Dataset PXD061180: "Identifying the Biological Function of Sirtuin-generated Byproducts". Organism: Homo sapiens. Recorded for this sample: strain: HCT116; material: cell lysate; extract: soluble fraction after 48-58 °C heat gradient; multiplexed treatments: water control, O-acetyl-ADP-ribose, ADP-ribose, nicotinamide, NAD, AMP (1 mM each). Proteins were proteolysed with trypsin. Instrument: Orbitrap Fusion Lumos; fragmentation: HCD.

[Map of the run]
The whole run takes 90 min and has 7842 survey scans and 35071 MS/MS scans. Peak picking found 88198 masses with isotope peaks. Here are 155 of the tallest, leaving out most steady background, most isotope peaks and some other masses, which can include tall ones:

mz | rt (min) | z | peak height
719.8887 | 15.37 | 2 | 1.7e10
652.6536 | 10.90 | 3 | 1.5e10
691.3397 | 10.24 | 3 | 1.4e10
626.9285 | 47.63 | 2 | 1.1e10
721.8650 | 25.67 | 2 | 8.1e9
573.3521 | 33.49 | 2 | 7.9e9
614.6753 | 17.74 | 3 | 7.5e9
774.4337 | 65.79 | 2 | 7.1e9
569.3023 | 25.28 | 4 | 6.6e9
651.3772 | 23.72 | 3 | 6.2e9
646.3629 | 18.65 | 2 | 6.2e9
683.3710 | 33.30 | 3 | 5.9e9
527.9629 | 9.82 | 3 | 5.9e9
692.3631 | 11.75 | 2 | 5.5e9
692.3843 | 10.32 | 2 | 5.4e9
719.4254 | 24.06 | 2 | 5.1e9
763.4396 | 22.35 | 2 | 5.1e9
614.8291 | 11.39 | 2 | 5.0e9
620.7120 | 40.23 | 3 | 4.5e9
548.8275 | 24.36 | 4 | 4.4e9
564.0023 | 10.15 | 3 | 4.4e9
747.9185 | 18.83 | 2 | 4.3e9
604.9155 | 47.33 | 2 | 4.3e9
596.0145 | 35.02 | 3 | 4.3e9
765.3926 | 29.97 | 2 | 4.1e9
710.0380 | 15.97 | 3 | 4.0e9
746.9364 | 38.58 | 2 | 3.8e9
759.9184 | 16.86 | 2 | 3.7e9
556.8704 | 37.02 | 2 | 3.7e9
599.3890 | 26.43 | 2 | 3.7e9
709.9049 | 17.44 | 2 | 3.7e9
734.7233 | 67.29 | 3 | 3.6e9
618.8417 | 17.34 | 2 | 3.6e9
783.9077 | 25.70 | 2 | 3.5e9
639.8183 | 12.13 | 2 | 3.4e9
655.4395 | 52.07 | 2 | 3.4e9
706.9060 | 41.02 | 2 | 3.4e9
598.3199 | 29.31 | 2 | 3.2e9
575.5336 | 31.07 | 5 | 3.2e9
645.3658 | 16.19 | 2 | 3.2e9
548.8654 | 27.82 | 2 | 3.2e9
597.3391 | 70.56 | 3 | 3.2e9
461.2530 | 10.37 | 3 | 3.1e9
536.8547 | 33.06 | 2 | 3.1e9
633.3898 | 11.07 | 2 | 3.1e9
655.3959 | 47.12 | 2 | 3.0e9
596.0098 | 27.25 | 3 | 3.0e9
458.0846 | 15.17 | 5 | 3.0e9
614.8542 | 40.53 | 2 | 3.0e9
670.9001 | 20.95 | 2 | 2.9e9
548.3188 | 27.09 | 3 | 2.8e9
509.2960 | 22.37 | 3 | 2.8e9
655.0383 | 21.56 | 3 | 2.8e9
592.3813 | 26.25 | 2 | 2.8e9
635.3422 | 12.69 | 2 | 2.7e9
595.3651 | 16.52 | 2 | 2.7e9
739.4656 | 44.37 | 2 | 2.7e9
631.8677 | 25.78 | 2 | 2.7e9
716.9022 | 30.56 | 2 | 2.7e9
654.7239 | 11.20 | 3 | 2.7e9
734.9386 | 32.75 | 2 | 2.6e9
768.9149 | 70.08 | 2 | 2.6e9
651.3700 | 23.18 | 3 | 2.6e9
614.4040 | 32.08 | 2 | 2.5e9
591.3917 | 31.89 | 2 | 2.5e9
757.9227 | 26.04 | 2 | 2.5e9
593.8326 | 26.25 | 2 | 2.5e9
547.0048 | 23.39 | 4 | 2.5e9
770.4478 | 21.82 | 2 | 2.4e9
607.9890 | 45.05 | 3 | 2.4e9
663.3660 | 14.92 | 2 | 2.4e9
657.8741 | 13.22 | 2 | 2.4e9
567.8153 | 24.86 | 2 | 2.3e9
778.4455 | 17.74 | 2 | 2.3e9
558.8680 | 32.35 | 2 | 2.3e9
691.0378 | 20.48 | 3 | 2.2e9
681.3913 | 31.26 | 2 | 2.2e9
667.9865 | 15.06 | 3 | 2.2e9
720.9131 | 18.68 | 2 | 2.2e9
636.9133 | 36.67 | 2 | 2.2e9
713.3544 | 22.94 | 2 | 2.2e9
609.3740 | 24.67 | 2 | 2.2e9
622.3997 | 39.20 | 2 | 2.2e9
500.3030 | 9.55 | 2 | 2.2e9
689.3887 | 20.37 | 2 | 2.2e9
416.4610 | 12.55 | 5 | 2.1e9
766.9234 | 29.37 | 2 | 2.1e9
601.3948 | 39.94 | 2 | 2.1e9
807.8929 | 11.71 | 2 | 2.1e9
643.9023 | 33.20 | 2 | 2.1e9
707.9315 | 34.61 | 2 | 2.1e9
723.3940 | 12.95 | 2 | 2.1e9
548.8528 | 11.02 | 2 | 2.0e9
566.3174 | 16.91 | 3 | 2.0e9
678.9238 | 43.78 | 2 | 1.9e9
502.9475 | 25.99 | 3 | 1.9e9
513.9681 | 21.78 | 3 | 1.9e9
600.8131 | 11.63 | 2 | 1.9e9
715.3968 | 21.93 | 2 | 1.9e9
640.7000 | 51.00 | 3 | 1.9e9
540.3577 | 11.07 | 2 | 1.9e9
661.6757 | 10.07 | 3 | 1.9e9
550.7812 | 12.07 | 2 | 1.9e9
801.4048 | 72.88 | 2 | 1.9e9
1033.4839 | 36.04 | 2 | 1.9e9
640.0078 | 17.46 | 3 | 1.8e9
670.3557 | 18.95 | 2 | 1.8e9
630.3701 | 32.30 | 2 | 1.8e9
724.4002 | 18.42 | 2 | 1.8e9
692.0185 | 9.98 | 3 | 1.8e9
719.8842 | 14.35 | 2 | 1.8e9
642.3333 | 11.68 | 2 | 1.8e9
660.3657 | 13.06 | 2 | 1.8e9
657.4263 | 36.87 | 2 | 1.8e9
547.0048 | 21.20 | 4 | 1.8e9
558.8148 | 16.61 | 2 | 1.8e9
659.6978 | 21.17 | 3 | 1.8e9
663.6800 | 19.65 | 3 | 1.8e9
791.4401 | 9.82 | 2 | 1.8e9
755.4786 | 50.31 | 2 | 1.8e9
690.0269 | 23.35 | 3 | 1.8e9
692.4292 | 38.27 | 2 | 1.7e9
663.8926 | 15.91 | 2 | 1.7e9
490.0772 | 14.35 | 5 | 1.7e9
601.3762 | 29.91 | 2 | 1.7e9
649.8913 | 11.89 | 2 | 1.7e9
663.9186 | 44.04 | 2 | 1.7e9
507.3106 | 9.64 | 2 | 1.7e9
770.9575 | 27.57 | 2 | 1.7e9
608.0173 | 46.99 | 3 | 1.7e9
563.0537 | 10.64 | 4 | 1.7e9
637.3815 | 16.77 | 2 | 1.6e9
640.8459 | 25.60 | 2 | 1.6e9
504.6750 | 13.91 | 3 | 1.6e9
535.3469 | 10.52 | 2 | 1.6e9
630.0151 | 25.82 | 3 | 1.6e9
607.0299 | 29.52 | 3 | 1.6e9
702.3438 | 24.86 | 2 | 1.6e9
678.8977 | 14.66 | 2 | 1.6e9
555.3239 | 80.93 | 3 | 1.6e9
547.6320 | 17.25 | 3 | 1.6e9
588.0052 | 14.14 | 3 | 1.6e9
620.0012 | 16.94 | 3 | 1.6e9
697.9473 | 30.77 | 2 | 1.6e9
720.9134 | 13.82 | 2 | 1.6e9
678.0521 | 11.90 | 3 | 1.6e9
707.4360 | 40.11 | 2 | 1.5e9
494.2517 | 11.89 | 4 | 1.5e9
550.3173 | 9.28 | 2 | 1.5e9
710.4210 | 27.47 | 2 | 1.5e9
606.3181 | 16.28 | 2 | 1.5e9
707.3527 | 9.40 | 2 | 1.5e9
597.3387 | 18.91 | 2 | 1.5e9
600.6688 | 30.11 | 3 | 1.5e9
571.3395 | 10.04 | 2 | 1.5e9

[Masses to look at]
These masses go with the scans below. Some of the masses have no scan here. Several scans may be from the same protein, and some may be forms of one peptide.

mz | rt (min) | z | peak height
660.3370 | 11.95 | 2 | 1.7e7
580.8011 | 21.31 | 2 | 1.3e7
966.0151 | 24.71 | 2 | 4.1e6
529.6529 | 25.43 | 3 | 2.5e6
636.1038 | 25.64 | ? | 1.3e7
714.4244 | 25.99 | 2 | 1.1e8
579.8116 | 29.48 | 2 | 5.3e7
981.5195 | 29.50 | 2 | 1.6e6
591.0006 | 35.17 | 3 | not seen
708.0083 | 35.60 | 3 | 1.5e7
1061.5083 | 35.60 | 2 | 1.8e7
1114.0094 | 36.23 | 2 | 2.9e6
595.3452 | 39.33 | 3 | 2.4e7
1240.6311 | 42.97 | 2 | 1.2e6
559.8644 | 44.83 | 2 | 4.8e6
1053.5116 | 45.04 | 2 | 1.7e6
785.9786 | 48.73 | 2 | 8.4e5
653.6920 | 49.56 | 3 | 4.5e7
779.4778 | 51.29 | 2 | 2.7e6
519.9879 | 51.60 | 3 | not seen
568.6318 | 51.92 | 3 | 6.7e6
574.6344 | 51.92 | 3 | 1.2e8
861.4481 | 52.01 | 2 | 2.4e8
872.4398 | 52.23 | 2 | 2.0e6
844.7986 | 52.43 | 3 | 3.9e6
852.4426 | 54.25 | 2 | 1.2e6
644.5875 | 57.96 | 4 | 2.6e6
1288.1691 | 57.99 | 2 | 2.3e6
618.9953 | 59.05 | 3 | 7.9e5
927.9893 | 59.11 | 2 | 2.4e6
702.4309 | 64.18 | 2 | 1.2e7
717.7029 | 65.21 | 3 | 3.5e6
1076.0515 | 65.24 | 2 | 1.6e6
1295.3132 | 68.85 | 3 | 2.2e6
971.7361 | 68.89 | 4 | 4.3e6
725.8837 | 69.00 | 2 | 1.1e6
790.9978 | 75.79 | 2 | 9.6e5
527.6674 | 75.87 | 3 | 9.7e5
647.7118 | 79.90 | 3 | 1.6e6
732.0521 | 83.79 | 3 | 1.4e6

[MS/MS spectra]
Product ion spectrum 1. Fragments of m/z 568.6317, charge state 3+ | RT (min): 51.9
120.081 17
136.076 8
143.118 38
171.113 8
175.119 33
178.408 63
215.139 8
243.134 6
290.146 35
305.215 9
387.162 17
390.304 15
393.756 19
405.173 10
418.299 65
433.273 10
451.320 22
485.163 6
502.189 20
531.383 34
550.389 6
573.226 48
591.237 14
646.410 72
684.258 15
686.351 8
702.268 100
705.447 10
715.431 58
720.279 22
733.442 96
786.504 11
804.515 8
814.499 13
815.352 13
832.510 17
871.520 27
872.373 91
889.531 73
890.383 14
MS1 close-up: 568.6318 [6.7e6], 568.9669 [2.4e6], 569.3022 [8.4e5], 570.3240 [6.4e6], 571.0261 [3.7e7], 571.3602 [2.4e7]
Interpreted peaks: nothing assigned
Candidate: no confident match

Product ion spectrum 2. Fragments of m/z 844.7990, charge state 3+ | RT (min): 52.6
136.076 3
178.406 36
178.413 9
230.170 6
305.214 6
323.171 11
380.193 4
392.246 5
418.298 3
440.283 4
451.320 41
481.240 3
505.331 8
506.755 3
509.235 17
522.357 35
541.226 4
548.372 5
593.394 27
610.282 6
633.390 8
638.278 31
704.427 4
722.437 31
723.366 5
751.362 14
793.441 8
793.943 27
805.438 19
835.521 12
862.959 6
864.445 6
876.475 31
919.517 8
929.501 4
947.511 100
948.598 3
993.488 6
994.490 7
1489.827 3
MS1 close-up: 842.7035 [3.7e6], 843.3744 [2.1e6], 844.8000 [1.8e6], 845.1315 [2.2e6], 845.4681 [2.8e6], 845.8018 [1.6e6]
Interpreted peaks: {"451.320": "y1", "522.357": "y2", "593.394": "y3", "722.437": "y4", "835.521": "y5", "948.598": "y6", "793.441": "y12++", "392.246": "b1", "505.331": "b2", "633.390": "b3", "805.438": "b5", "876.475": "b6", "947.511": "b7", "704.427": "y4-H2O", "929.501": "b7-H2O", "919.517": "a7", "323.171": "int. PPQ", "380.193": "int. PPQG", "509.235": "int. PPQGE", "541.226": "int. PQGEE", "638.278": "int. PPQGEE", "305.214": "tag ion"}
Candidate: (tmtpro)-SLQGDAAPPQGEELIEAAK(tmtpro) (secure)

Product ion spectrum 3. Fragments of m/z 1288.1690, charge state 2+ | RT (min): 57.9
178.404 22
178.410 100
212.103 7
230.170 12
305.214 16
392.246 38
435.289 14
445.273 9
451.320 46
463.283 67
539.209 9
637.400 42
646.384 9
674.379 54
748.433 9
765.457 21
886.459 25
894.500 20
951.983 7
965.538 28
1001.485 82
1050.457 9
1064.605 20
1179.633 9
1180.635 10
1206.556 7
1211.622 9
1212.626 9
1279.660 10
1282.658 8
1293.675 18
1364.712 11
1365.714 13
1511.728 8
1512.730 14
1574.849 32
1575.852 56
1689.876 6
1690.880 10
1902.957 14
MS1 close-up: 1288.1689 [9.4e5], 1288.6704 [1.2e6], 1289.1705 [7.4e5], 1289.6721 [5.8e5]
Interpreted peaks: {"451.320": "y1", "637.400": "y2", "765.457": "y3", "894.500": "y4", "965.538": "y5", "1064.605": "y6", "1179.633": "y7", "1293.675": "y8", "1364.712": "y9", "1574.849": "y11", "1689.876": "y12", "392.246": "b1", "463.283": "b2", "674.379": "b4", "886.459": "b6", "1001.485": "b7", "1211.622": "b9", "1282.658": "b10", "1511.728": "b12", "748.433": "y3-NH3", "445.273": "b2-H2O", "435.289": "a2", "646.384": "a4", "1279.660": "precursor-NH3++", "212.103": "int. PN", "539.209": "int. PNPDD", "305.214": "tag ion", "1180.635": "y7 isotope", "1212.626": "b9 isotope", "1365.714": "y9 isotope", "1575.852": "y11 isotope", "1690.880": "y12 isotope"}
Candidate: (tmtpro)-SAPNPDDPLANDVAEQWK(tmtpro) (secure)

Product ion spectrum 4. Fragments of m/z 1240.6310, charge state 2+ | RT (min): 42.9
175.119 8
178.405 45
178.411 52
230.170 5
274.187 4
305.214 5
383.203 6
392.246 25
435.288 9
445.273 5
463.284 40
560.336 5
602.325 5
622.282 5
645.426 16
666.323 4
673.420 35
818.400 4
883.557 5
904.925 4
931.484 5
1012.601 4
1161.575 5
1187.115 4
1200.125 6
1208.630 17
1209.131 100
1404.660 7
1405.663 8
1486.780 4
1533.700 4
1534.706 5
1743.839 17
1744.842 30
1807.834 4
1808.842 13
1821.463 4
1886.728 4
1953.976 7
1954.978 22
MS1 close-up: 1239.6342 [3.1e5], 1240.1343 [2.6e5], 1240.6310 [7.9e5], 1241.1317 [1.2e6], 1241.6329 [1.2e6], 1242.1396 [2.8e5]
Interpreted peaks: {"175.119": "y1", "274.187": "y2", "666.323": "y6", "1807.834": "y16", "392.246": "b1", "463.284": "b2", "560.336": "b3", "673.420": "b4", "883.557": "b6", "1012.601": "b7", "602.325": "y6-CH4SO", "818.400": "y8-CH4SO", "931.484": "y9-CH4SO", "1161.575": "y11-CH4SO", "1404.660": "y13-CH4SO", "1533.700": "y14-CH4SO", "1743.839": "y16-CH4SO", "1953.976": "y18-CH4SO", "445.273": "b2-H2O", "435.288": "a2", "645.426": "a4", "1208.630": "precursor-CH4SO++", "305.214": "tag ion", "1405.663": "y13-CH4SO isotope", "1534.706": "y14-CH4SO isotope", "1744.842": "y16-CH4SO isotope"}
Candidate: (tmtpro)-SAPLPLENETEISESGM(ox)TVR (probable)

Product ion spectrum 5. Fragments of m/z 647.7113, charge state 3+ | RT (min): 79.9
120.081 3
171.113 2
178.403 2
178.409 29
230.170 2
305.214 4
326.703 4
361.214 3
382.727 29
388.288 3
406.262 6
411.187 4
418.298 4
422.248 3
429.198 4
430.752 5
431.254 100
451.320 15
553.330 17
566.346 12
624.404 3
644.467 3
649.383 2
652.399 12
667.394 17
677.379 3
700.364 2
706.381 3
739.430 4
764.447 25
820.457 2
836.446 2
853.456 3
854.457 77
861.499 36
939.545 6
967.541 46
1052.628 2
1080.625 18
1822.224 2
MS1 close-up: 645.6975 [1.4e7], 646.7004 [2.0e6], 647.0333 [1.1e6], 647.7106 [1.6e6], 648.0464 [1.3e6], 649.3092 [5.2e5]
Interpreted peaks: {"451.320": "y1", "566.346": "y2", "667.394": "y3", "764.447": "y4", "382.727": "y4++", "861.499": "y5", "431.254": "y5++", "406.262": "b1", "553.330": "b2", "652.399": "b3", "739.430": "b4", "854.457": "b5", "967.541": "b6", "1080.625": "b7", "649.383": "y3-H2O", "422.248": "y5-H2O++", "836.446": "b5-H2O", "624.404": "a3", "939.545": "a6", "1052.628": "a7", "411.187": "int. PPTD", "120.081": "imm. F", "305.214": "tag ion"}
Candidate: (tmtpro)-TFVSDLLPPTDK(tmtpro) (secure)

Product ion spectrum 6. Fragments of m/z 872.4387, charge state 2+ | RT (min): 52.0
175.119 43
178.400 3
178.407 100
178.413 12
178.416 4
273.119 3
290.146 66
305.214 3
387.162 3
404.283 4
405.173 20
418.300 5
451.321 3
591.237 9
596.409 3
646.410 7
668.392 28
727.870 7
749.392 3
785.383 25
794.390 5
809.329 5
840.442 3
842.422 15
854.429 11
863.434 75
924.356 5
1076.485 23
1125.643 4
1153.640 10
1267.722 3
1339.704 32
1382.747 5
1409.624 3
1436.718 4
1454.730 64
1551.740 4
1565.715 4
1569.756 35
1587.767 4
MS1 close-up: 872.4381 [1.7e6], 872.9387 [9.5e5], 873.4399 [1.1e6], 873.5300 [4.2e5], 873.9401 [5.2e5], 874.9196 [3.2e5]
Interpreted peaks: {"175.119": "y1", "290.146": "y2", "405.173": "y3", "591.237": "y5", "1076.485": "y10", "418.300": "b1", "668.392": "b3", "1153.640": "b8", "1339.704": "b10", "1454.730": "b11", "1569.756": "b12", "273.119": "y2-NH3", "387.162": "y3-H2O", "1436.718": "b11-H2O", "1551.740": "b12-H2O", "1125.643": "a8", "863.434": "precursor-H2O++", "305.214": "tag ion"}
Candidate: (tmtpro)-ILDSVGIEADDDR and a sodium ion in place of a proton (+21.982 Da), position not fixed by the fragments (probable)

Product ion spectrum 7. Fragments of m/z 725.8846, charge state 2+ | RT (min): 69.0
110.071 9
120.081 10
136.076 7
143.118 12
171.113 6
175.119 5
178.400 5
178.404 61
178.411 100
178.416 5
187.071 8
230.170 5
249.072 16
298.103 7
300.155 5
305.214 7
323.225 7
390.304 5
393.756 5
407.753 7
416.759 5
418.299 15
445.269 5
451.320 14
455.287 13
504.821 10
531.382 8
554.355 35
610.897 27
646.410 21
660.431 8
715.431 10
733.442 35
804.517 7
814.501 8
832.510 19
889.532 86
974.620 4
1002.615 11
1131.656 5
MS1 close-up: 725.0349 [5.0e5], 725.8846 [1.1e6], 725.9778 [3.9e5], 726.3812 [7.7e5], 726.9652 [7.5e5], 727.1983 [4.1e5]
Interpreted peaks: {"249.072": "y2", "418.299": "b1", "531.382": "b2", "646.410": "b3", "733.442": "b4", "832.510": "b5", "889.532": "b6", "1002.615": "b7", "1131.656": "b8", "715.431": "b4-H2O", "814.501": "b5-H2O", "390.304": "a1", "804.517": "a5", "974.620": "a7", "300.155": "int. GIE", "305.214": "tag ion"}
Candidate: (tmtpro)-ILDSVGIEADD (secure)

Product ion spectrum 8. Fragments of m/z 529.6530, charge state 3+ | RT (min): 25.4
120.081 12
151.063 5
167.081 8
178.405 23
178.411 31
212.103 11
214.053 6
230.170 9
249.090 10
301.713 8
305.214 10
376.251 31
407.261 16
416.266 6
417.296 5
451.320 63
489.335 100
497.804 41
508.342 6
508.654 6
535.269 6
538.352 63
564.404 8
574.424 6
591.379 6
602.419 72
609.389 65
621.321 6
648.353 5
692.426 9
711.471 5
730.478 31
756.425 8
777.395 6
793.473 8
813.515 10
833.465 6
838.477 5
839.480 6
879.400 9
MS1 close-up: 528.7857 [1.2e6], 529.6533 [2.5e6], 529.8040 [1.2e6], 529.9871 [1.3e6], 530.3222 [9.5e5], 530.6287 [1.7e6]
Interpreted peaks: {"451.320": "y1", "538.352": "y2", "609.389": "y3", "756.425": "y4", "376.251": "b1", "489.335": "b2", "602.419": "b3", "730.478": "b4", "591.379": "y3-H2O", "692.426": "y4-CH4SO", "793.473": "y5-CH4SO", "813.515": "b5-H2O", "574.424": "a3", "249.090": "int. TM(ox)", "305.214": "tag ion"}
Candidate: (tmtpro)-ALLQTM(ox)ASK(tmtpro) (secure)

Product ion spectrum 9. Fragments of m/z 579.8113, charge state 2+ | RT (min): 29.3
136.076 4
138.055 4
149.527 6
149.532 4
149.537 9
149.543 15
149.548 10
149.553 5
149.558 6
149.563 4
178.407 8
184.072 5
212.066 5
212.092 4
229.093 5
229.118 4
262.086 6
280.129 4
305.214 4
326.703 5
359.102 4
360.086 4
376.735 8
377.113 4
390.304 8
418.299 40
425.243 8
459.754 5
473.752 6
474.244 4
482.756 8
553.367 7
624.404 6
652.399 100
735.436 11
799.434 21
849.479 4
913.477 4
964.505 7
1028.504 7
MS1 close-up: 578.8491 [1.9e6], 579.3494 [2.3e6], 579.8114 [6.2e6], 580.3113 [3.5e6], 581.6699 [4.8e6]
Interpreted peaks: {"418.299": "b1", "652.399": "b3", "799.434": "b4", "913.477": "b5", "229.118": "y2-NH3", "735.436": "b4-CH4SO", "849.479": "b5-CH4SO", "390.304": "a1", "553.367": "a2", "624.404": "a3", "229.093": "int. NN", "262.086": "int. M(ox)N", "136.076": "imm. Y", "305.214": "tag ion"}
Candidate: (tmtpro)-LYAM(ox)NNI (probable)

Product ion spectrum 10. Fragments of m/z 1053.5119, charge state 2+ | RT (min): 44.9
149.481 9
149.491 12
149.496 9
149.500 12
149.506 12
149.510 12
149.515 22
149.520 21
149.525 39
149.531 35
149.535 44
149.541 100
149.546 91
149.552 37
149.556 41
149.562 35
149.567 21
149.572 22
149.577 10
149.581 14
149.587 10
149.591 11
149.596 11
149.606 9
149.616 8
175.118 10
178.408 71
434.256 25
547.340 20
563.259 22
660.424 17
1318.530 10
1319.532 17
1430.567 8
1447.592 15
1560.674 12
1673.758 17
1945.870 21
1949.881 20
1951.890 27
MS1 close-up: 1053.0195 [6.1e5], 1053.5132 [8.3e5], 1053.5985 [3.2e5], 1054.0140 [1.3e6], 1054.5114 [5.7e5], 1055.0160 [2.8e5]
Interpreted peaks: {"175.118": "y1", "563.259": "y4", "1318.530": "y11", "434.256": "b1", "547.340": "b2", "660.424": "b3"}
Candidate: (tmtpro)-ELIQGGEYFSDEQMR (probable)

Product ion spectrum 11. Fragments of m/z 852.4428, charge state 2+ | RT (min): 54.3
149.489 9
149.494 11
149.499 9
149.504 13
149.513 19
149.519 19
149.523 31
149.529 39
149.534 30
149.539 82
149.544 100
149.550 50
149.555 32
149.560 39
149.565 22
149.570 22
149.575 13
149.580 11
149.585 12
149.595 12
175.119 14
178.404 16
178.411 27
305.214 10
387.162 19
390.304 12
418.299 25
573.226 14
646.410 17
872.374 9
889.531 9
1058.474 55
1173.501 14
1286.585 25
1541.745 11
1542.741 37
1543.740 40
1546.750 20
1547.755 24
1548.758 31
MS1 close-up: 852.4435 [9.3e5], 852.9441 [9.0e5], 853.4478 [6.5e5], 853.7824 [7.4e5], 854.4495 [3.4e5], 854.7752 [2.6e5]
Interpreted peaks: {"175.119": "y1", "387.162": "y3", "573.226": "y5", "872.374": "y8", "1058.474": "y10", "1173.501": "y11", "1286.585": "y12", "418.299": "b1", "646.410": "b3", "889.531": "b6", "390.304": "a1", "305.214": "tag ion"}
Candidate: (tmtpro)-ILDSVGIEADD(-h2o)DR (uncertain); alternatively (tmtpro)-ILDSVGIEADDD(-h2o)R (uncertain)
Localization is not certain.

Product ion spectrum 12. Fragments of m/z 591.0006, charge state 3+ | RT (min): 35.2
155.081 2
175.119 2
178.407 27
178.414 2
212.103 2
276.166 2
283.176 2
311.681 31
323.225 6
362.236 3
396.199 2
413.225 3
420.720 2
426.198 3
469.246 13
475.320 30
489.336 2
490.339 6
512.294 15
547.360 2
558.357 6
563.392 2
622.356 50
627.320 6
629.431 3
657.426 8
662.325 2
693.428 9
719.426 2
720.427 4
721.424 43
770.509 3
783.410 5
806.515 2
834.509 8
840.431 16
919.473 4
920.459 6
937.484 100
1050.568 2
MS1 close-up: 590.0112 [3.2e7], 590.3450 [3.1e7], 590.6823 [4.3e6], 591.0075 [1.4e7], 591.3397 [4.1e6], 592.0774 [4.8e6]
Interpreted peaks: {"175.119": "y1", "937.484": "y9", "469.246": "y9++", "1050.568": "y10", "362.236": "b1", "622.356": "b3", "721.424": "b4", "834.509": "b5", "919.473": "y9-H2O", "920.459": "y9-NH3", "558.357": "b3-CH4SO", "657.426": "b4-CH4SO", "770.509": "b5-CH4SO", "693.428": "a4", "806.515": "a5"}
Candidate: (tmtpro)-GM(ox)IVIGLETHPAGR (probable)

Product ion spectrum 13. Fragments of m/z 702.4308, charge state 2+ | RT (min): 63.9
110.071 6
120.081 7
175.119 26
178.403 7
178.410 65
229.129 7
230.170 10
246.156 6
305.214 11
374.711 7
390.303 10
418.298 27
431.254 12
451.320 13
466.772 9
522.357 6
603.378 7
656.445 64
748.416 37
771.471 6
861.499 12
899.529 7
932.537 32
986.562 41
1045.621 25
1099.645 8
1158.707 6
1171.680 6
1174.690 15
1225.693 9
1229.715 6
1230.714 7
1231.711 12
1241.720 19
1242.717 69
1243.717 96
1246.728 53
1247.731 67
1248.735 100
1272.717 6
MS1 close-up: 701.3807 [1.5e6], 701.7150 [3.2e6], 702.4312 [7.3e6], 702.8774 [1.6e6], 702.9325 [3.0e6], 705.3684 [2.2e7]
Interpreted peaks: {"175.119": "y1", "246.156": "y2", "656.445": "y6", "771.471": "y7", "899.529": "y8", "986.562": "y9", "418.298": "b1", "748.416": "b4", "861.499": "b5", "932.537": "b6", "1045.621": "b7", "1158.707": "b8", "229.129": "y2-NH3", "390.303": "a1", "305.214": "tag ion"}
Candidate: (tmtpro)-ISQDLALIAR (secure)

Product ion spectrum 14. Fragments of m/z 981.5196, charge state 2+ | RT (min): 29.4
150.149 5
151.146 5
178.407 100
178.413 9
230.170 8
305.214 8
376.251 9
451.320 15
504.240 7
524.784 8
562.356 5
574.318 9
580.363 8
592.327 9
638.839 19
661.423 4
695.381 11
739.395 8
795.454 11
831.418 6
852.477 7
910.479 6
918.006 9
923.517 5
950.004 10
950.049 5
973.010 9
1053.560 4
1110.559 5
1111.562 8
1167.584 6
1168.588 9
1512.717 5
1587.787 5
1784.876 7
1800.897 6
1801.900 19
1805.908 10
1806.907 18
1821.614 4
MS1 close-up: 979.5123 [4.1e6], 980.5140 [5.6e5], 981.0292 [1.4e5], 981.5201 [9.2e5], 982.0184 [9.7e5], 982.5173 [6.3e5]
Interpreted peaks: {"451.320": "y1", "580.363": "y2", "795.454": "y4", "910.479": "y5", "1110.559": "y7", "376.251": "b1", "592.327": "b3", "739.395": "b4", "852.477": "b5", "923.517": "b6", "1167.584": "b8", "562.356": "y2-H2O", "574.318": "b3-H2O", "973.010": "precursor-NH3++", "305.214": "tag ion", "1168.588": "b8 isotope"}
Candidate: (tmtpro)-ASEFLAEDSQEK(tmtpro) (secure)

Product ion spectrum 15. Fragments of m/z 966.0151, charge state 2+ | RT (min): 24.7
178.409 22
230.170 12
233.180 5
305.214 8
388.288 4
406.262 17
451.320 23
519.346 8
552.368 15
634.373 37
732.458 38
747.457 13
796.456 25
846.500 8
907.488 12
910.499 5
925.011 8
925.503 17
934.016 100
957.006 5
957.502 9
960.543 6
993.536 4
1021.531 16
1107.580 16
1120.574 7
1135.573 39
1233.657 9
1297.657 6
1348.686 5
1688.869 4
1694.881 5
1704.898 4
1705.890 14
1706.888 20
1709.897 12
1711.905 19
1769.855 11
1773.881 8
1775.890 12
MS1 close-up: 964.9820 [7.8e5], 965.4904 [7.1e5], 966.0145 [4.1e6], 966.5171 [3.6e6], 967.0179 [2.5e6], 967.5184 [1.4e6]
Interpreted peaks: {"451.320": "y1", "552.368": "y2", "796.456": "y4", "910.499": "y5", "1297.657": "y8", "406.262": "b1", "519.346": "b2", "634.373": "b3", "747.457": "b4", "907.488": "b5", "1021.531": "b6", "1135.573": "b7", "732.458": "y4-CH4SO", "846.500": "y5-CH4SO", "960.543": "y6-CH4SO", "1120.574": "y7-CH4SO", "1233.657": "y8-CH4SO", "1348.686": "y9-CH4SO", "993.536": "a6", "1107.580": "a7", "934.016": "precursor-CH4SO++", "957.006": "precursor-H2O++", "957.502": "precursor-NH3++", "305.214": "tag ion"}
Candidate: (tmtpro)-TIDLC(cam)NNPM(ox)TK(tmtpro) (secure)

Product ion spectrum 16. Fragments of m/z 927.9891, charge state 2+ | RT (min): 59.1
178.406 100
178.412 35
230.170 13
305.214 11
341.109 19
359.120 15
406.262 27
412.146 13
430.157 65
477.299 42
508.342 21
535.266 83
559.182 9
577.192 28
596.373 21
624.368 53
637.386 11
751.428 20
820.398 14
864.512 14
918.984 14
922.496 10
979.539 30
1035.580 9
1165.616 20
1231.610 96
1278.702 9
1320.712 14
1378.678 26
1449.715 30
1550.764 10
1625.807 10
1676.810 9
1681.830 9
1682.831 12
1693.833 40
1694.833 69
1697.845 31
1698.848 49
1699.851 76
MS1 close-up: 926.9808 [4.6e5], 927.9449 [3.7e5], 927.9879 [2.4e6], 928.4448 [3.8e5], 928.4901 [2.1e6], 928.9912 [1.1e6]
Interpreted peaks: {"535.266": "y4", "820.398": "y7", "1231.610": "y11", "1378.678": "y12", "1449.715": "y13", "406.262": "b1", "477.299": "b2", "624.368": "b3", "922.496": "b6", "1035.580": "b7", "1320.712": "b10", "596.373": "a3", "918.984": "precursor-H2O++", "305.214": "tag ion"}
Candidate: (tmtpro)-TAFPNSIAVDLC(cam)SR (probable)

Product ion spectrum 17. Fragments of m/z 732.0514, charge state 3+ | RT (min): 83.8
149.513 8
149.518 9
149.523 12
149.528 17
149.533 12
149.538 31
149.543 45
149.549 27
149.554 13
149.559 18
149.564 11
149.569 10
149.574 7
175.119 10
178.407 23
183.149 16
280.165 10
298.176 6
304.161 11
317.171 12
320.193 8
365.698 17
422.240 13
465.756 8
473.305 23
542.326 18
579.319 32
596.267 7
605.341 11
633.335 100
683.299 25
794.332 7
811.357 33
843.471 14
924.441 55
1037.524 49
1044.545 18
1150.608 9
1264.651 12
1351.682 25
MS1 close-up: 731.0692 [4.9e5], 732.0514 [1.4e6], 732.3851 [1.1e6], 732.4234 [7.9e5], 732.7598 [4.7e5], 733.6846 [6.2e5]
Interpreted peaks: {"175.119": "y1", "304.161": "y2", "596.267": "y4", "683.299": "y5", "811.357": "y6", "924.441": "y7", "1037.524": "y8", "1150.608": "y9", "1264.651": "y10", "1351.682": "y11", "473.305": "b2", "633.335": "b3", "843.471": "b5", "1044.545": "b7", "794.332": "y6-NH3", "605.341": "a3", "280.165": "int. PLS-H2O", "298.176": "int. PLS"}
Candidate: (tmtpro)-PAC(cam)PLSNLLLQSYEER (probable)

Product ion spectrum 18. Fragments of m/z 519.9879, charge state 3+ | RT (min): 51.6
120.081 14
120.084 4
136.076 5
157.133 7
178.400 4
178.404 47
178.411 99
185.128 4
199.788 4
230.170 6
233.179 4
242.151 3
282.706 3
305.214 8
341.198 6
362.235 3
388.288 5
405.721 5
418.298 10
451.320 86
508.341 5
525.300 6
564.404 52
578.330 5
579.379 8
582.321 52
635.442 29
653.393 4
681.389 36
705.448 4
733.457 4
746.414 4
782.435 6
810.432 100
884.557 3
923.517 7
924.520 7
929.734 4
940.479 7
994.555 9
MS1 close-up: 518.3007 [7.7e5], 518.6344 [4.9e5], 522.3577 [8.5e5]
Interpreted peaks: {"451.320": "y1", "564.404": "y2", "282.706": "y2++", "635.442": "y3", "362.235": "b1", "525.300": "b2", "582.321": "b3", "681.389": "b4", "810.432": "b5", "923.517": "b6", "994.555": "b7", "653.393": "a4", "782.435": "a5", "157.133": "int. LA-CO", "185.128": "int. LA", "136.076": "imm. Y", "305.214": "tag ion", "924.520": "b6 isotope"}
Candidate: (tmtpro)-GYGVELAIK(tmtpro) (secure)

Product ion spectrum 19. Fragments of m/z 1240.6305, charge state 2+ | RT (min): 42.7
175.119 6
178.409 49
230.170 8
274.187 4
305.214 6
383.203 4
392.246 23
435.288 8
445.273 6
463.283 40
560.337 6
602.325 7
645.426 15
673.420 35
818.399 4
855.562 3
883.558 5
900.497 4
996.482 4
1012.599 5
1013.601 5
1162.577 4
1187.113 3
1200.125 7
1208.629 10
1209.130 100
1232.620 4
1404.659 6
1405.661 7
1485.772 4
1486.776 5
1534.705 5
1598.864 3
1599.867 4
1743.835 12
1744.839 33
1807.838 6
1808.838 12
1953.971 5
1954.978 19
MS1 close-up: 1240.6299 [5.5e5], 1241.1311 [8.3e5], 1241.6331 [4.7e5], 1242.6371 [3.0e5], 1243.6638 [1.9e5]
Same precursor as scan 4 and at about the same time. Shared peaks include scan 4's b2, b3, b4, b6, b7, y1, y2 and y16.
Interpreted peaks: {"175.119": "y1", "274.187": "y2", "1807.838": "y16", "392.246": "b1", "463.283": "b2", "560.337": "b3", "673.420": "b4", "883.558": "b6", "1012.599": "b7", "1485.772": "b11", "1598.864": "b12", "602.325": "y6-CH4SO", "818.399": "y8-CH4SO", "1404.659": "y13-CH4SO", "1743.835": "y16-CH4SO", "1953.971": "y18-CH4SO", "445.273": "b2-H2O", "435.288": "a2", "645.426": "a4", "855.562": "a6", "1208.629": "precursor-CH4SO++", "305.214": "tag ion", "1013.601": "b7 isotope", "1405.661": "y13-CH4SO isotope", "1486.776": "b11 isotope", "1599.867": "b12 isotope", "1808.838": "y16 isotope"}
Candidate: (tmtpro)-SAPLPLENETEISESGM(ox)TVR (secure)

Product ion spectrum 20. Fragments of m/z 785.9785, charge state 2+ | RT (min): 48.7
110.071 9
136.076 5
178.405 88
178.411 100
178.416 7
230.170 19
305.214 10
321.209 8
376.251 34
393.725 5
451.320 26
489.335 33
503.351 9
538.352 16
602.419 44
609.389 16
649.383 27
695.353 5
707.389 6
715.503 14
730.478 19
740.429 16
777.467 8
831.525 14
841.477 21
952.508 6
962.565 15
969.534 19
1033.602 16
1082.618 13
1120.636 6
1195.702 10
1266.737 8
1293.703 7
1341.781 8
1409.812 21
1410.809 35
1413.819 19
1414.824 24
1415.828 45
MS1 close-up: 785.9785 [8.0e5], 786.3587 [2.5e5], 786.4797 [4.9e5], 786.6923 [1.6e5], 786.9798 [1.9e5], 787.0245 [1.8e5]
Against scan 8, this peptide measures about 15.99 Da lighter. Shared peaks include that scan's b1, b2, b3, b4, y1, y2 and y3. Shifted by that mass: that scan's y4 to 740.429.
Interpreted peaks: {"451.320": "y1", "538.352": "y2", "609.389": "y3", "740.429": "y4", "841.477": "y5", "969.534": "y6", "1082.618": "y7", "1195.702": "y8", "376.251": "b1", "489.335": "b2", "602.419": "b3", "730.478": "b4", "831.525": "b5", "962.565": "b6", "1033.602": "b7", "1120.636": "b8", "952.508": "y6-NH3", "777.467": "precursor-NH3++", "305.214": "tag ion"}
Candidate: (tmtpro)-ALLQTMASK(tmtpro) (secure)

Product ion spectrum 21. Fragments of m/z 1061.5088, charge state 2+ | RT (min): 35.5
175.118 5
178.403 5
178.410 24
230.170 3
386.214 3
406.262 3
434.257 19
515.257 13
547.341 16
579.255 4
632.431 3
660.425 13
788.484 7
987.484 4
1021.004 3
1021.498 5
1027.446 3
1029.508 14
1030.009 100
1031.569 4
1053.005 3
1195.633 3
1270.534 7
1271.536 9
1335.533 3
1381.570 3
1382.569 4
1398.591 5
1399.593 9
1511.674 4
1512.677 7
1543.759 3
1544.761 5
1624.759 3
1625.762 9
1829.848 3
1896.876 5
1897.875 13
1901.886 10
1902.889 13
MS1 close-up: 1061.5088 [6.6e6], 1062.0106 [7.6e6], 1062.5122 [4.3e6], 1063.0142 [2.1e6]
Relative to scan 10, the neutral mass is about 15.99 Da heavier. The peaks in common include scan 10's b1, b2, b3 and y1. Moved by the same mass: scan 10's y4 to 579.255.
Interpreted peaks: {"175.118": "y1", "579.255": "y4", "434.257": "b1", "547.341": "b2", "660.425": "b3", "788.484": "b4", "1031.569": "b7", "1543.759": "b11", "386.214": "y3-CH4SO", "515.257": "y4-CH4SO", "1027.446": "y8-CH4SO", "1270.534": "y11-CH4SO", "1398.591": "y12-CH4SO", "1511.674": "y13-CH4SO", "1624.759": "y14-CH4SO", "406.262": "a1", "632.431": "a3", "1029.508": "precursor-CH4SO++", "1271.536": "y11-CH4SO isotope"}
Candidate: (tmtpro)-ELIQGGEYFSDEQM(ox)R (secure)

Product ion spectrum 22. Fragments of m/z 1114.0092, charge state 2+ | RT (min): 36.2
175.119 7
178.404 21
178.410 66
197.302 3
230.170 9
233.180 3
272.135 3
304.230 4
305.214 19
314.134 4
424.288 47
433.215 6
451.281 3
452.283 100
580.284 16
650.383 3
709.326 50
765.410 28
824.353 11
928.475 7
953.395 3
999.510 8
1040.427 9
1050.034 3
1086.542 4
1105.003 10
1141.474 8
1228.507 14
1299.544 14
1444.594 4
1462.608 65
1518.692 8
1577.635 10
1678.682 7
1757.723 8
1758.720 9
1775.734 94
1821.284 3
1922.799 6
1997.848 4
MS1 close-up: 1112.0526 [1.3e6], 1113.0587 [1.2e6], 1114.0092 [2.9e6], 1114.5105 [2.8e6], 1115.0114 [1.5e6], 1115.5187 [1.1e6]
Interpreted peaks: {"175.119": "y1", "433.215": "y4", "580.284": "y5", "709.326": "y6", "824.353": "y7", "953.395": "y8", "1040.427": "y9", "1141.474": "y10", "1228.507": "y11", "1299.544": "y12", "1462.608": "y13", "1577.635": "y14", "1678.682": "y15", "1775.734": "y16", "452.283": "b1", "650.383": "b3", "765.410": "b4", "928.475": "b5", "999.510": "b6", "1086.542": "b7", "1518.692": "b11", "272.135": "y2-NH3", "1444.594": "y13-H2O", "1757.723": "y16-H2O", "1758.720": "y16-NH3", "424.288": "a1", "1105.003": "precursor-H2O++", "314.134": "int. PTD", "305.214": "tag ion"}
Candidate: (tmtpro)-FPTDYASTSEDEFGSNR (secure)

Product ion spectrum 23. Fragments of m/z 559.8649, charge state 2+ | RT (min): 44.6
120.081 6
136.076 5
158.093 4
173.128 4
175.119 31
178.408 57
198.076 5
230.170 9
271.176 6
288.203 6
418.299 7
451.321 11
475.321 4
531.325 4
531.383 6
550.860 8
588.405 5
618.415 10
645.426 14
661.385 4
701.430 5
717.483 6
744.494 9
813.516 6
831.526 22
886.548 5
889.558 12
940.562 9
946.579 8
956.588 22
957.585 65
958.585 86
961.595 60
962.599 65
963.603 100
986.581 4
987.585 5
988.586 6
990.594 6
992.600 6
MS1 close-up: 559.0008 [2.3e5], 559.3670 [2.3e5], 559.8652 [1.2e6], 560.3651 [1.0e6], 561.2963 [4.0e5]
Interpreted peaks: {"175.119": "y1", "288.203": "y2", "531.325": "y5", "475.321": "b2", "588.405": "b3", "645.426": "b4", "744.494": "b5", "831.526": "b6", "158.093": "y1-NH3", "271.176": "y2-NH3", "813.516": "b6-H2O", "550.860": "precursor-H2O++"}
Candidate: (tmtpro)-GLLGVSIR (favoured); alternatively (tmtpro)-LLNSVLR (outside chance); alternatively (tmtpro)-LLSVNIR (outside chance)
More than one sequence is compatible with the scan.

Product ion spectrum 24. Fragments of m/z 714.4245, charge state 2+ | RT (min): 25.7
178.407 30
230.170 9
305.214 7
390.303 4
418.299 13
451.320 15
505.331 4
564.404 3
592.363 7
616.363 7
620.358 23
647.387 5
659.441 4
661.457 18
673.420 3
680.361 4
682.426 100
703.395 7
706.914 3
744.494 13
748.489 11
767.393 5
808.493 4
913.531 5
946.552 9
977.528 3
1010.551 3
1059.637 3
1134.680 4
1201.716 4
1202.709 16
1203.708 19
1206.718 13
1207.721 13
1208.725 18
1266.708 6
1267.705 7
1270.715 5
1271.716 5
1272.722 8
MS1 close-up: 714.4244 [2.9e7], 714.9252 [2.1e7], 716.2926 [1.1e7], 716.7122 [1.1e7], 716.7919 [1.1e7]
Interpreted peaks: {"451.320": "y1", "564.404": "y2", "661.457": "y3", "808.493": "y4", "1010.551": "y6", "418.299": "b1", "505.331": "b2", "620.358": "b3", "767.393": "b4", "977.528": "b6", "744.494": "y4-CH4SO", "946.552": "y6-CH4SO", "703.395": "b4-CH4SO", "913.531": "b6-CH4SO", "390.303": "a1", "592.363": "a3", "682.426": "precursor-CH4SO++", "305.214": "tag ion"}
Candidate: (tmtpro)-LSDM(ox)PLK(tmtpro) (secure)

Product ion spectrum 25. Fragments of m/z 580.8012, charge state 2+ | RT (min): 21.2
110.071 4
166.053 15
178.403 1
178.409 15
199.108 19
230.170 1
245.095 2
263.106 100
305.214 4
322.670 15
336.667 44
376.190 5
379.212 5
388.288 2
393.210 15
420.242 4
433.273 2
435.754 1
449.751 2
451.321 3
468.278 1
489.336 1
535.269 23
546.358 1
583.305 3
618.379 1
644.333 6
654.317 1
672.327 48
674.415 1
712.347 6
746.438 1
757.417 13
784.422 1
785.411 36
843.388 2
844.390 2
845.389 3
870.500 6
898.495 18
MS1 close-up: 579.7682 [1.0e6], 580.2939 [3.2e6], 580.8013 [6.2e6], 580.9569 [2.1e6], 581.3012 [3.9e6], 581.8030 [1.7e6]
Interpreted peaks: {"166.053": "y1", "263.106": "y2", "376.190": "y3", "420.242": "b1", "535.269": "b2", "672.327": "b3", "785.411": "b4", "393.210": "b4++", "898.495": "b5", "449.751": "b5++", "199.108": "y2-CH4SO", "245.095": "y2-H2O", "654.317": "b3-H2O", "644.333": "a3", "757.417": "a4", "870.500": "a5", "110.071": "imm. H", "305.214": "tag ion"}
Candidate: (tmtpro)-DDHLLPM(ox) (secure)

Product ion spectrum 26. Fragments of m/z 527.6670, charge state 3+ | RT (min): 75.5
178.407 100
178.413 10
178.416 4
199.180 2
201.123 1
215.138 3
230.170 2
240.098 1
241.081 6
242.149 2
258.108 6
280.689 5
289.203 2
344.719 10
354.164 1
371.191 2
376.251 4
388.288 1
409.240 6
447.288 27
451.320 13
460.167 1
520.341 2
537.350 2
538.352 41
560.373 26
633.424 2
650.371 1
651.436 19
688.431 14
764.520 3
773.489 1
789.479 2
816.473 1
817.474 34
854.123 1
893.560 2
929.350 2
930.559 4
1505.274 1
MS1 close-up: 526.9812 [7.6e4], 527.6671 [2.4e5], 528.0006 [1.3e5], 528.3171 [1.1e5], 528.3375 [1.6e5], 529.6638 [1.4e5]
Interpreted peaks: {"451.320": "y1", "538.352": "y2", "651.436": "y3", "764.520": "y4", "893.560": "y5", "376.251": "b1", "447.288": "b2", "560.373": "b3", "688.431": "b4", "817.474": "b5", "930.559": "b6", "520.341": "y2-H2O", "633.424": "y3-H2O", "789.479": "a5", "201.123": "int. LS", "240.098": "int. QE-H2O", "242.149": "int. LQ", "258.108": "int. QE", "371.191": "int. LQE"}
Candidate: (tmtpro)-AALQELLSK(tmtpro) (secure)

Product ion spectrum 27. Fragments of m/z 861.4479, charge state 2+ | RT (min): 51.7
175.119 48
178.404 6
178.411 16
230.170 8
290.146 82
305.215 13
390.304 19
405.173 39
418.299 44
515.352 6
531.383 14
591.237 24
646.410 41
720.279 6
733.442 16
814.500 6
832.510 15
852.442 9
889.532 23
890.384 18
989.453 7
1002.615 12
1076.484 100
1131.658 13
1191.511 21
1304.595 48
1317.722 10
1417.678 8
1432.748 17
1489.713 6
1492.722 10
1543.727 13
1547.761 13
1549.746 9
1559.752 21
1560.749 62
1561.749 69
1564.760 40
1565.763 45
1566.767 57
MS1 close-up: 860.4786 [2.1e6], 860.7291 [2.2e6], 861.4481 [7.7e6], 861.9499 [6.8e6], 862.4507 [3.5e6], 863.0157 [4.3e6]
Against scan 6, the neutral mass is about 21.98 Da lighter. Shared peaks include that scan's b1, y1, y2, y3, y5 and y10. Moved by the same mass: scan 6's b3 to 646.410, b8 to 1131.658, b10 to 1317.722, b11 to 1432.748.
Interpreted peaks: {"175.119": "y1", "290.146": "y2", "405.173": "y3", "591.237": "y5", "720.279": "y6", "890.384": "y8", "989.453": "y9", "1076.484": "y10", "1191.511": "y11", "1304.595": "y12", "418.299": "b1", "531.383": "b2", "646.410": "b3", "733.442": "b4", "832.510": "b5", "889.532": "b6", "1002.615": "b7", "1131.658": "b8", "1317.722": "b10", "1432.748": "b11", "814.500": "b5-H2O", "390.304": "a1", "852.442": "precursor-H2O++", "305.215": "tag ion"}
Candidate: (tmtpro)-ILDSVGIEADDDR (secure)

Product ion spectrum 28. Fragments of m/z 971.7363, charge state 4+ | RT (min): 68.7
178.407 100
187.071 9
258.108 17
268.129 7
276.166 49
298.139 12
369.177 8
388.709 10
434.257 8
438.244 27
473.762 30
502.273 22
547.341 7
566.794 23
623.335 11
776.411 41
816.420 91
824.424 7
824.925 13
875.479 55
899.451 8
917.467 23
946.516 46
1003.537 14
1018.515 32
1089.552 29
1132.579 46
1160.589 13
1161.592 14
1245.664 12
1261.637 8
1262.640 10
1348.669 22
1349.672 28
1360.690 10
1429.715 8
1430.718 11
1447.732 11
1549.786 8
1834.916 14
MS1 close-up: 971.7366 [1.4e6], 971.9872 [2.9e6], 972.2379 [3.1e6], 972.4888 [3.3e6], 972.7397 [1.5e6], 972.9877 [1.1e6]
Interpreted peaks: {"276.166": "y2", "816.420": "y8", "917.467": "y9", "1018.515": "y10", "1089.552": "y11", "1160.589": "y12", "1261.637": "y13", "1348.669": "y14", "434.257": "b1", "547.341": "b2", "776.411": "b4", "875.479": "b5", "946.516": "b6", "1003.537": "b7", "1132.579": "b8", "1245.664": "b9", "1360.690": "b10", "1447.732": "b11", "899.451": "y9-H2O", "1429.715": "b11-H2O", "187.071": "int. GE", "258.108": "int. AGE", "1161.592": "y12 isotope", "1262.640": "y13 isotope", "1349.672": "y14 isotope", "1430.718": "b11-H2O isotope"}
Candidate: (tmtpro)-EINDVAGEIDSVTSSGTAPSTTVSTAATTPGSAIDTR (secure)

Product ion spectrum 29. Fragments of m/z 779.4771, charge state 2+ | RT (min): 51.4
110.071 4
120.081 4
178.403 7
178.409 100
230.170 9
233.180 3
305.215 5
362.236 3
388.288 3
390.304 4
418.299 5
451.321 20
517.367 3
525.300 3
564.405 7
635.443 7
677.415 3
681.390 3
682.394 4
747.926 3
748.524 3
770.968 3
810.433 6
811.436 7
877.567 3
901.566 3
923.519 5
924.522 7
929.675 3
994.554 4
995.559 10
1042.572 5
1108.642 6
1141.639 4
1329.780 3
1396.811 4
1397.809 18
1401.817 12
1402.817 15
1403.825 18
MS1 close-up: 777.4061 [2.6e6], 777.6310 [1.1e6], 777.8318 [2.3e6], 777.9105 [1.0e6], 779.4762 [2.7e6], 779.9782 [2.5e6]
The same neutral mass as scan 18, in a different charge state and at about the same time. The peaks in common include that scan's b2, b4, b5, b6, b7, y1, y2 and y3.
Interpreted peaks: {"451.321": "y1", "564.405": "y2", "635.443": "y3", "748.524": "y4", "877.567": "y5", "362.236": "b1", "525.300": "b2", "681.390": "b4", "810.433": "b5", "923.519": "b6", "994.554": "b7", "770.968": "precursor-NH3++", "305.215": "tag ion"}
Candidate: (tmtpro)-GYGVELAIK(tmtpro) (secure)

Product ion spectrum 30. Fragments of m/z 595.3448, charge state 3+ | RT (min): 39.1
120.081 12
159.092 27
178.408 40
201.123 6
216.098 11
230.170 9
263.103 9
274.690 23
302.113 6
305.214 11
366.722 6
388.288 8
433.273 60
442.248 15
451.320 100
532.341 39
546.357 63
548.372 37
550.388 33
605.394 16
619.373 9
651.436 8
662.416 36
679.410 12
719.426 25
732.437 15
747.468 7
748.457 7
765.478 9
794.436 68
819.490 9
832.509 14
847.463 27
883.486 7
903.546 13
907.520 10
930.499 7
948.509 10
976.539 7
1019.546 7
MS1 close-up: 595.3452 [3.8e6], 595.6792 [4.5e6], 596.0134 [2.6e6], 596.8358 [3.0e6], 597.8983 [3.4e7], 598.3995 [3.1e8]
Interpreted peaks: {"451.320": "y1", "548.372": "y2", "274.690": "y2++", "605.394": "y3", "662.416": "y4", "433.273": "b1", "532.341": "b2", "679.410": "b3", "794.436": "b4", "907.520": "b5", "976.539": "b6-H2O", "201.123": "int. LS", "216.098": "int. SQ", "263.103": "int. FD", "120.081": "imm. F", "305.214": "tag ion"}
Candidate: (tmtpro)-QVFDLSQGGPK(tmtpro) (secure)
Likely co-fragmented peptide: (tmtpro)-QLWDTANTVK(tmtpro) (3+, m/z 595.34): b2 546.357, y2 550.388, y3 651.436, b3 732.437, y4 765.478, b4 847.463, b5 948.509, b6 1019.546

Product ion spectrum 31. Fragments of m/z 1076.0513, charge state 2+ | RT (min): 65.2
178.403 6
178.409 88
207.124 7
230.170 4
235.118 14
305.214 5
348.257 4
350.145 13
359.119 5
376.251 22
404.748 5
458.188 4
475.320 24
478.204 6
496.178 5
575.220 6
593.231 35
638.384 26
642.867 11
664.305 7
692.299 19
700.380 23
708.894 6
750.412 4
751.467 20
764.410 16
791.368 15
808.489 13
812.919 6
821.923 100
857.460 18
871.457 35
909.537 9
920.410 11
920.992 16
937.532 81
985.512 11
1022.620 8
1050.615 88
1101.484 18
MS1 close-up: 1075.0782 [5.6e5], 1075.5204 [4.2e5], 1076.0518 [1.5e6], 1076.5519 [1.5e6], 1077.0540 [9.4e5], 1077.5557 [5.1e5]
Interpreted peaks: {"1101.484": "y9", "376.251": "b1", "475.320": "b2", "638.384": "b3", "751.467": "b4", "808.489": "b5", "937.532": "b6", "1050.615": "b7", "642.867": "b9++", "700.380": "b10++", "764.410": "b11++", "821.923": "b12++", "871.457": "b13++", "920.992": "b14++", "985.512": "b15++", "812.919": "b12-H2O++", "348.257": "a1", "909.537": "a6", "1022.620": "a7", "207.124": "int. PH-CO", "235.118": "int. PH", "350.145": "int. PHD", "359.119": "int. DQD", "458.188": "int. DQDV", "478.204": "int. PHDQ", "496.178": "int. HDQD", "593.231": "int. PHDQD", "692.299": "int. PHDQDV", "305.214": "tag ion"}
Candidate: (tmtpro)-AVYLGELPHDQDVVEY (secure)

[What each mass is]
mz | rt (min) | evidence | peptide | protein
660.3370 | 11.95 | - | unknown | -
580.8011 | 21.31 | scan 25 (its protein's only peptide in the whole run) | (tmtpro)-DDHLLPM(ox) | M6PR (rests on one peptide)
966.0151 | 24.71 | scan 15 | (tmtpro)-TIDLC(cam)NNPM(ox)TK(tmtpro) | UGGT1
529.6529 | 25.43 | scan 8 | (tmtpro)-ALLQTM(ox)ASK(tmtpro) | HEATR3
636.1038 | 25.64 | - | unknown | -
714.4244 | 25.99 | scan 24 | (tmtpro)-LSDM(ox)PLK(tmtpro) | UGGT1
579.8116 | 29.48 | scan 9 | (tmtpro)-LYAM(ox)NNI | UBE2N
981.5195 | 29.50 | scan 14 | (tmtpro)-ASEFLAEDSQEK(tmtpro) | UGGT1
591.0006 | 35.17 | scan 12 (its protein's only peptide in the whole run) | (tmtpro)-GM(ox)IVIGLETHPAGR | MTO1 (rests on one peptide)
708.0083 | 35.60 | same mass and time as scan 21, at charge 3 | (tmtpro)-ELIQGGEYFSDEQM(ox)R | CCDC97
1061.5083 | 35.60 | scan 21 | (tmtpro)-ELIQGGEYFSDEQM(ox)R | CCDC97
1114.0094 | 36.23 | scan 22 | (tmtpro)-FPTDYASTSEDEFGSNR | CEP170
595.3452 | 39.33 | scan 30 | (tmtpro)-QVFDLSQGGPK(tmtpro) | DGKZ
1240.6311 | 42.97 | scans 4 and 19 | (tmtpro)-SAPLPLENETEISESGM(ox)TVR | CEP170
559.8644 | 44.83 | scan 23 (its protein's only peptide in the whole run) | (tmtpro)-GLLGVSIR (uncertain) | GORASP2, if the peptide is right (rests on one peptide)
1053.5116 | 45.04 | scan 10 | (tmtpro)-ELIQGGEYFSDEQMR | CCDC97
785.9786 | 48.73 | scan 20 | (tmtpro)-ALLQTMASK(tmtpro) | HEATR3
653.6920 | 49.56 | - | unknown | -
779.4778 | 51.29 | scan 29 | (tmtpro)-GYGVELAIK(tmtpro) | UGGT1 (or a close relative)
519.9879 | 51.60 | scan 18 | (tmtpro)-GYGVELAIK(tmtpro) | UGGT1 (or a close relative)
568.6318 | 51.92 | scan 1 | unknown | -
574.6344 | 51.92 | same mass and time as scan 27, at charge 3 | (tmtpro)-ILDSVGIEADDDR | RPLP2
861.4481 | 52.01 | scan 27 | (tmtpro)-ILDSVGIEADDDR | RPLP2
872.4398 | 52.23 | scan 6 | (tmtpro)-ILDSVGIEADDDR with a sodium ion in place of a proton (+21.982 Da) (unlocalised) | RPLP2
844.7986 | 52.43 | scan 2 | (tmtpro)-SLQGDAAPPQGEELIEAAK(tmtpro) | DGKZ
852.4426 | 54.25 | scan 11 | (tmtpro)-ILDSVGIEADD(-h2o)DR (site uncertain) | RPLP2
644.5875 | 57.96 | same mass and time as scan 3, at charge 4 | (tmtpro)-SAPNPDDPLANDVAEQWK(tmtpro) | UBE2N
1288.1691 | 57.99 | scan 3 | (tmtpro)-SAPNPDDPLANDVAEQWK(tmtpro) | UBE2N
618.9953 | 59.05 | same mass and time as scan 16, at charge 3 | (tmtpro)-TAFPNSIAVDLC(cam)SR | HEATR3
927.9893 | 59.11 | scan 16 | (tmtpro)-TAFPNSIAVDLC(cam)SR | HEATR3
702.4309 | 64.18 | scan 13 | (tmtpro)-ISQDLALIAR | CEP170 (or a close relative)
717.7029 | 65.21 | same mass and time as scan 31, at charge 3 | (tmtpro)-AVYLGELPHDQDVVEY | UGGT1
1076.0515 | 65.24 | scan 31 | (tmtpro)-AVYLGELPHDQDVVEY | UGGT1
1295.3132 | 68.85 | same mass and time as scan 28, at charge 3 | (tmtpro)-EINDVAGEIDSVTSSGTAPSTTVSTAATTPGSAIDTR | CEP170
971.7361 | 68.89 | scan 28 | (tmtpro)-EINDVAGEIDSVTSSGTAPSTTVSTAATTPGSAIDTR | CEP170
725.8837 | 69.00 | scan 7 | (tmtpro)-ILDSVGIEADD | RPLP2
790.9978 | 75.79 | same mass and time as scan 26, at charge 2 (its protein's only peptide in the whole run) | (tmtpro)-AALQELLSK(tmtpro) | RPS25 (rests on one peptide)
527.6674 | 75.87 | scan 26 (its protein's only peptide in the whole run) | (tmtpro)-AALQELLSK(tmtpro) | RPS25 (rests on one peptide)
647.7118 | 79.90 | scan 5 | (tmtpro)-TFVSDLLPPTDK(tmtpro) | HEATR3
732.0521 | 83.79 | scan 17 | (tmtpro)-PAC(cam)PLSNLLLQSYEER | CCDC97

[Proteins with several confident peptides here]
- Scans 2 and 30: 2 peptides of Diacylglycerol kinase zeta (DGKZ, Q13574). These scans cover residues 324-334 and 781-799 of its 928 residues.
- Scans 3 and 9: 2 peptides of Ubiquitin-conjugating enzyme E2 N (UBE2N, P61088). These scans cover residues 113-130 and 146-152 of its 152 residues.
- Scans 4, 13, 19, 22 and 28: 4 peptides of Centrosomal protein of 170 kDa (CEP170, Q5SW79). These scans cover residues 607-626, 1233-1249 and 1305-1351 of its 1584 residues. 1 of the peptides could also come from a close relative.
- Scans 5, 8, 16 and 20: 3 peptides of HEAT repeat-containing protein 3 (HEATR3, Q7Z4Q2). These scans cover residues 340-351, 435-448 and 521-529 of its 680 residues.
- Scans 6, 7, 11 and 27: 2 peptides of Large ribosomal subunit protein P2 (RPLP2, P05387). These scans cover residues 26-38 of its 115 residues.
- Scans 10, 17 and 21: 2 peptides of Coiled-coil domain-containing protein 97 (CCDC97, Q96F63). These scans cover residues 164-178 and 216-231 of its 343 residues.
- Scans 14, 15, 18, 24, 29 and 31: 5 peptides of UDP-glucose:glycoprotein glucosyltransferase 1 (UGGT1, Q9NYU2). These scans cover residues 64-75, 243-251, 669-684, 1028-1034 and 1489-1499 of its 1555 residues. 1 of the peptides could also come from a close relative.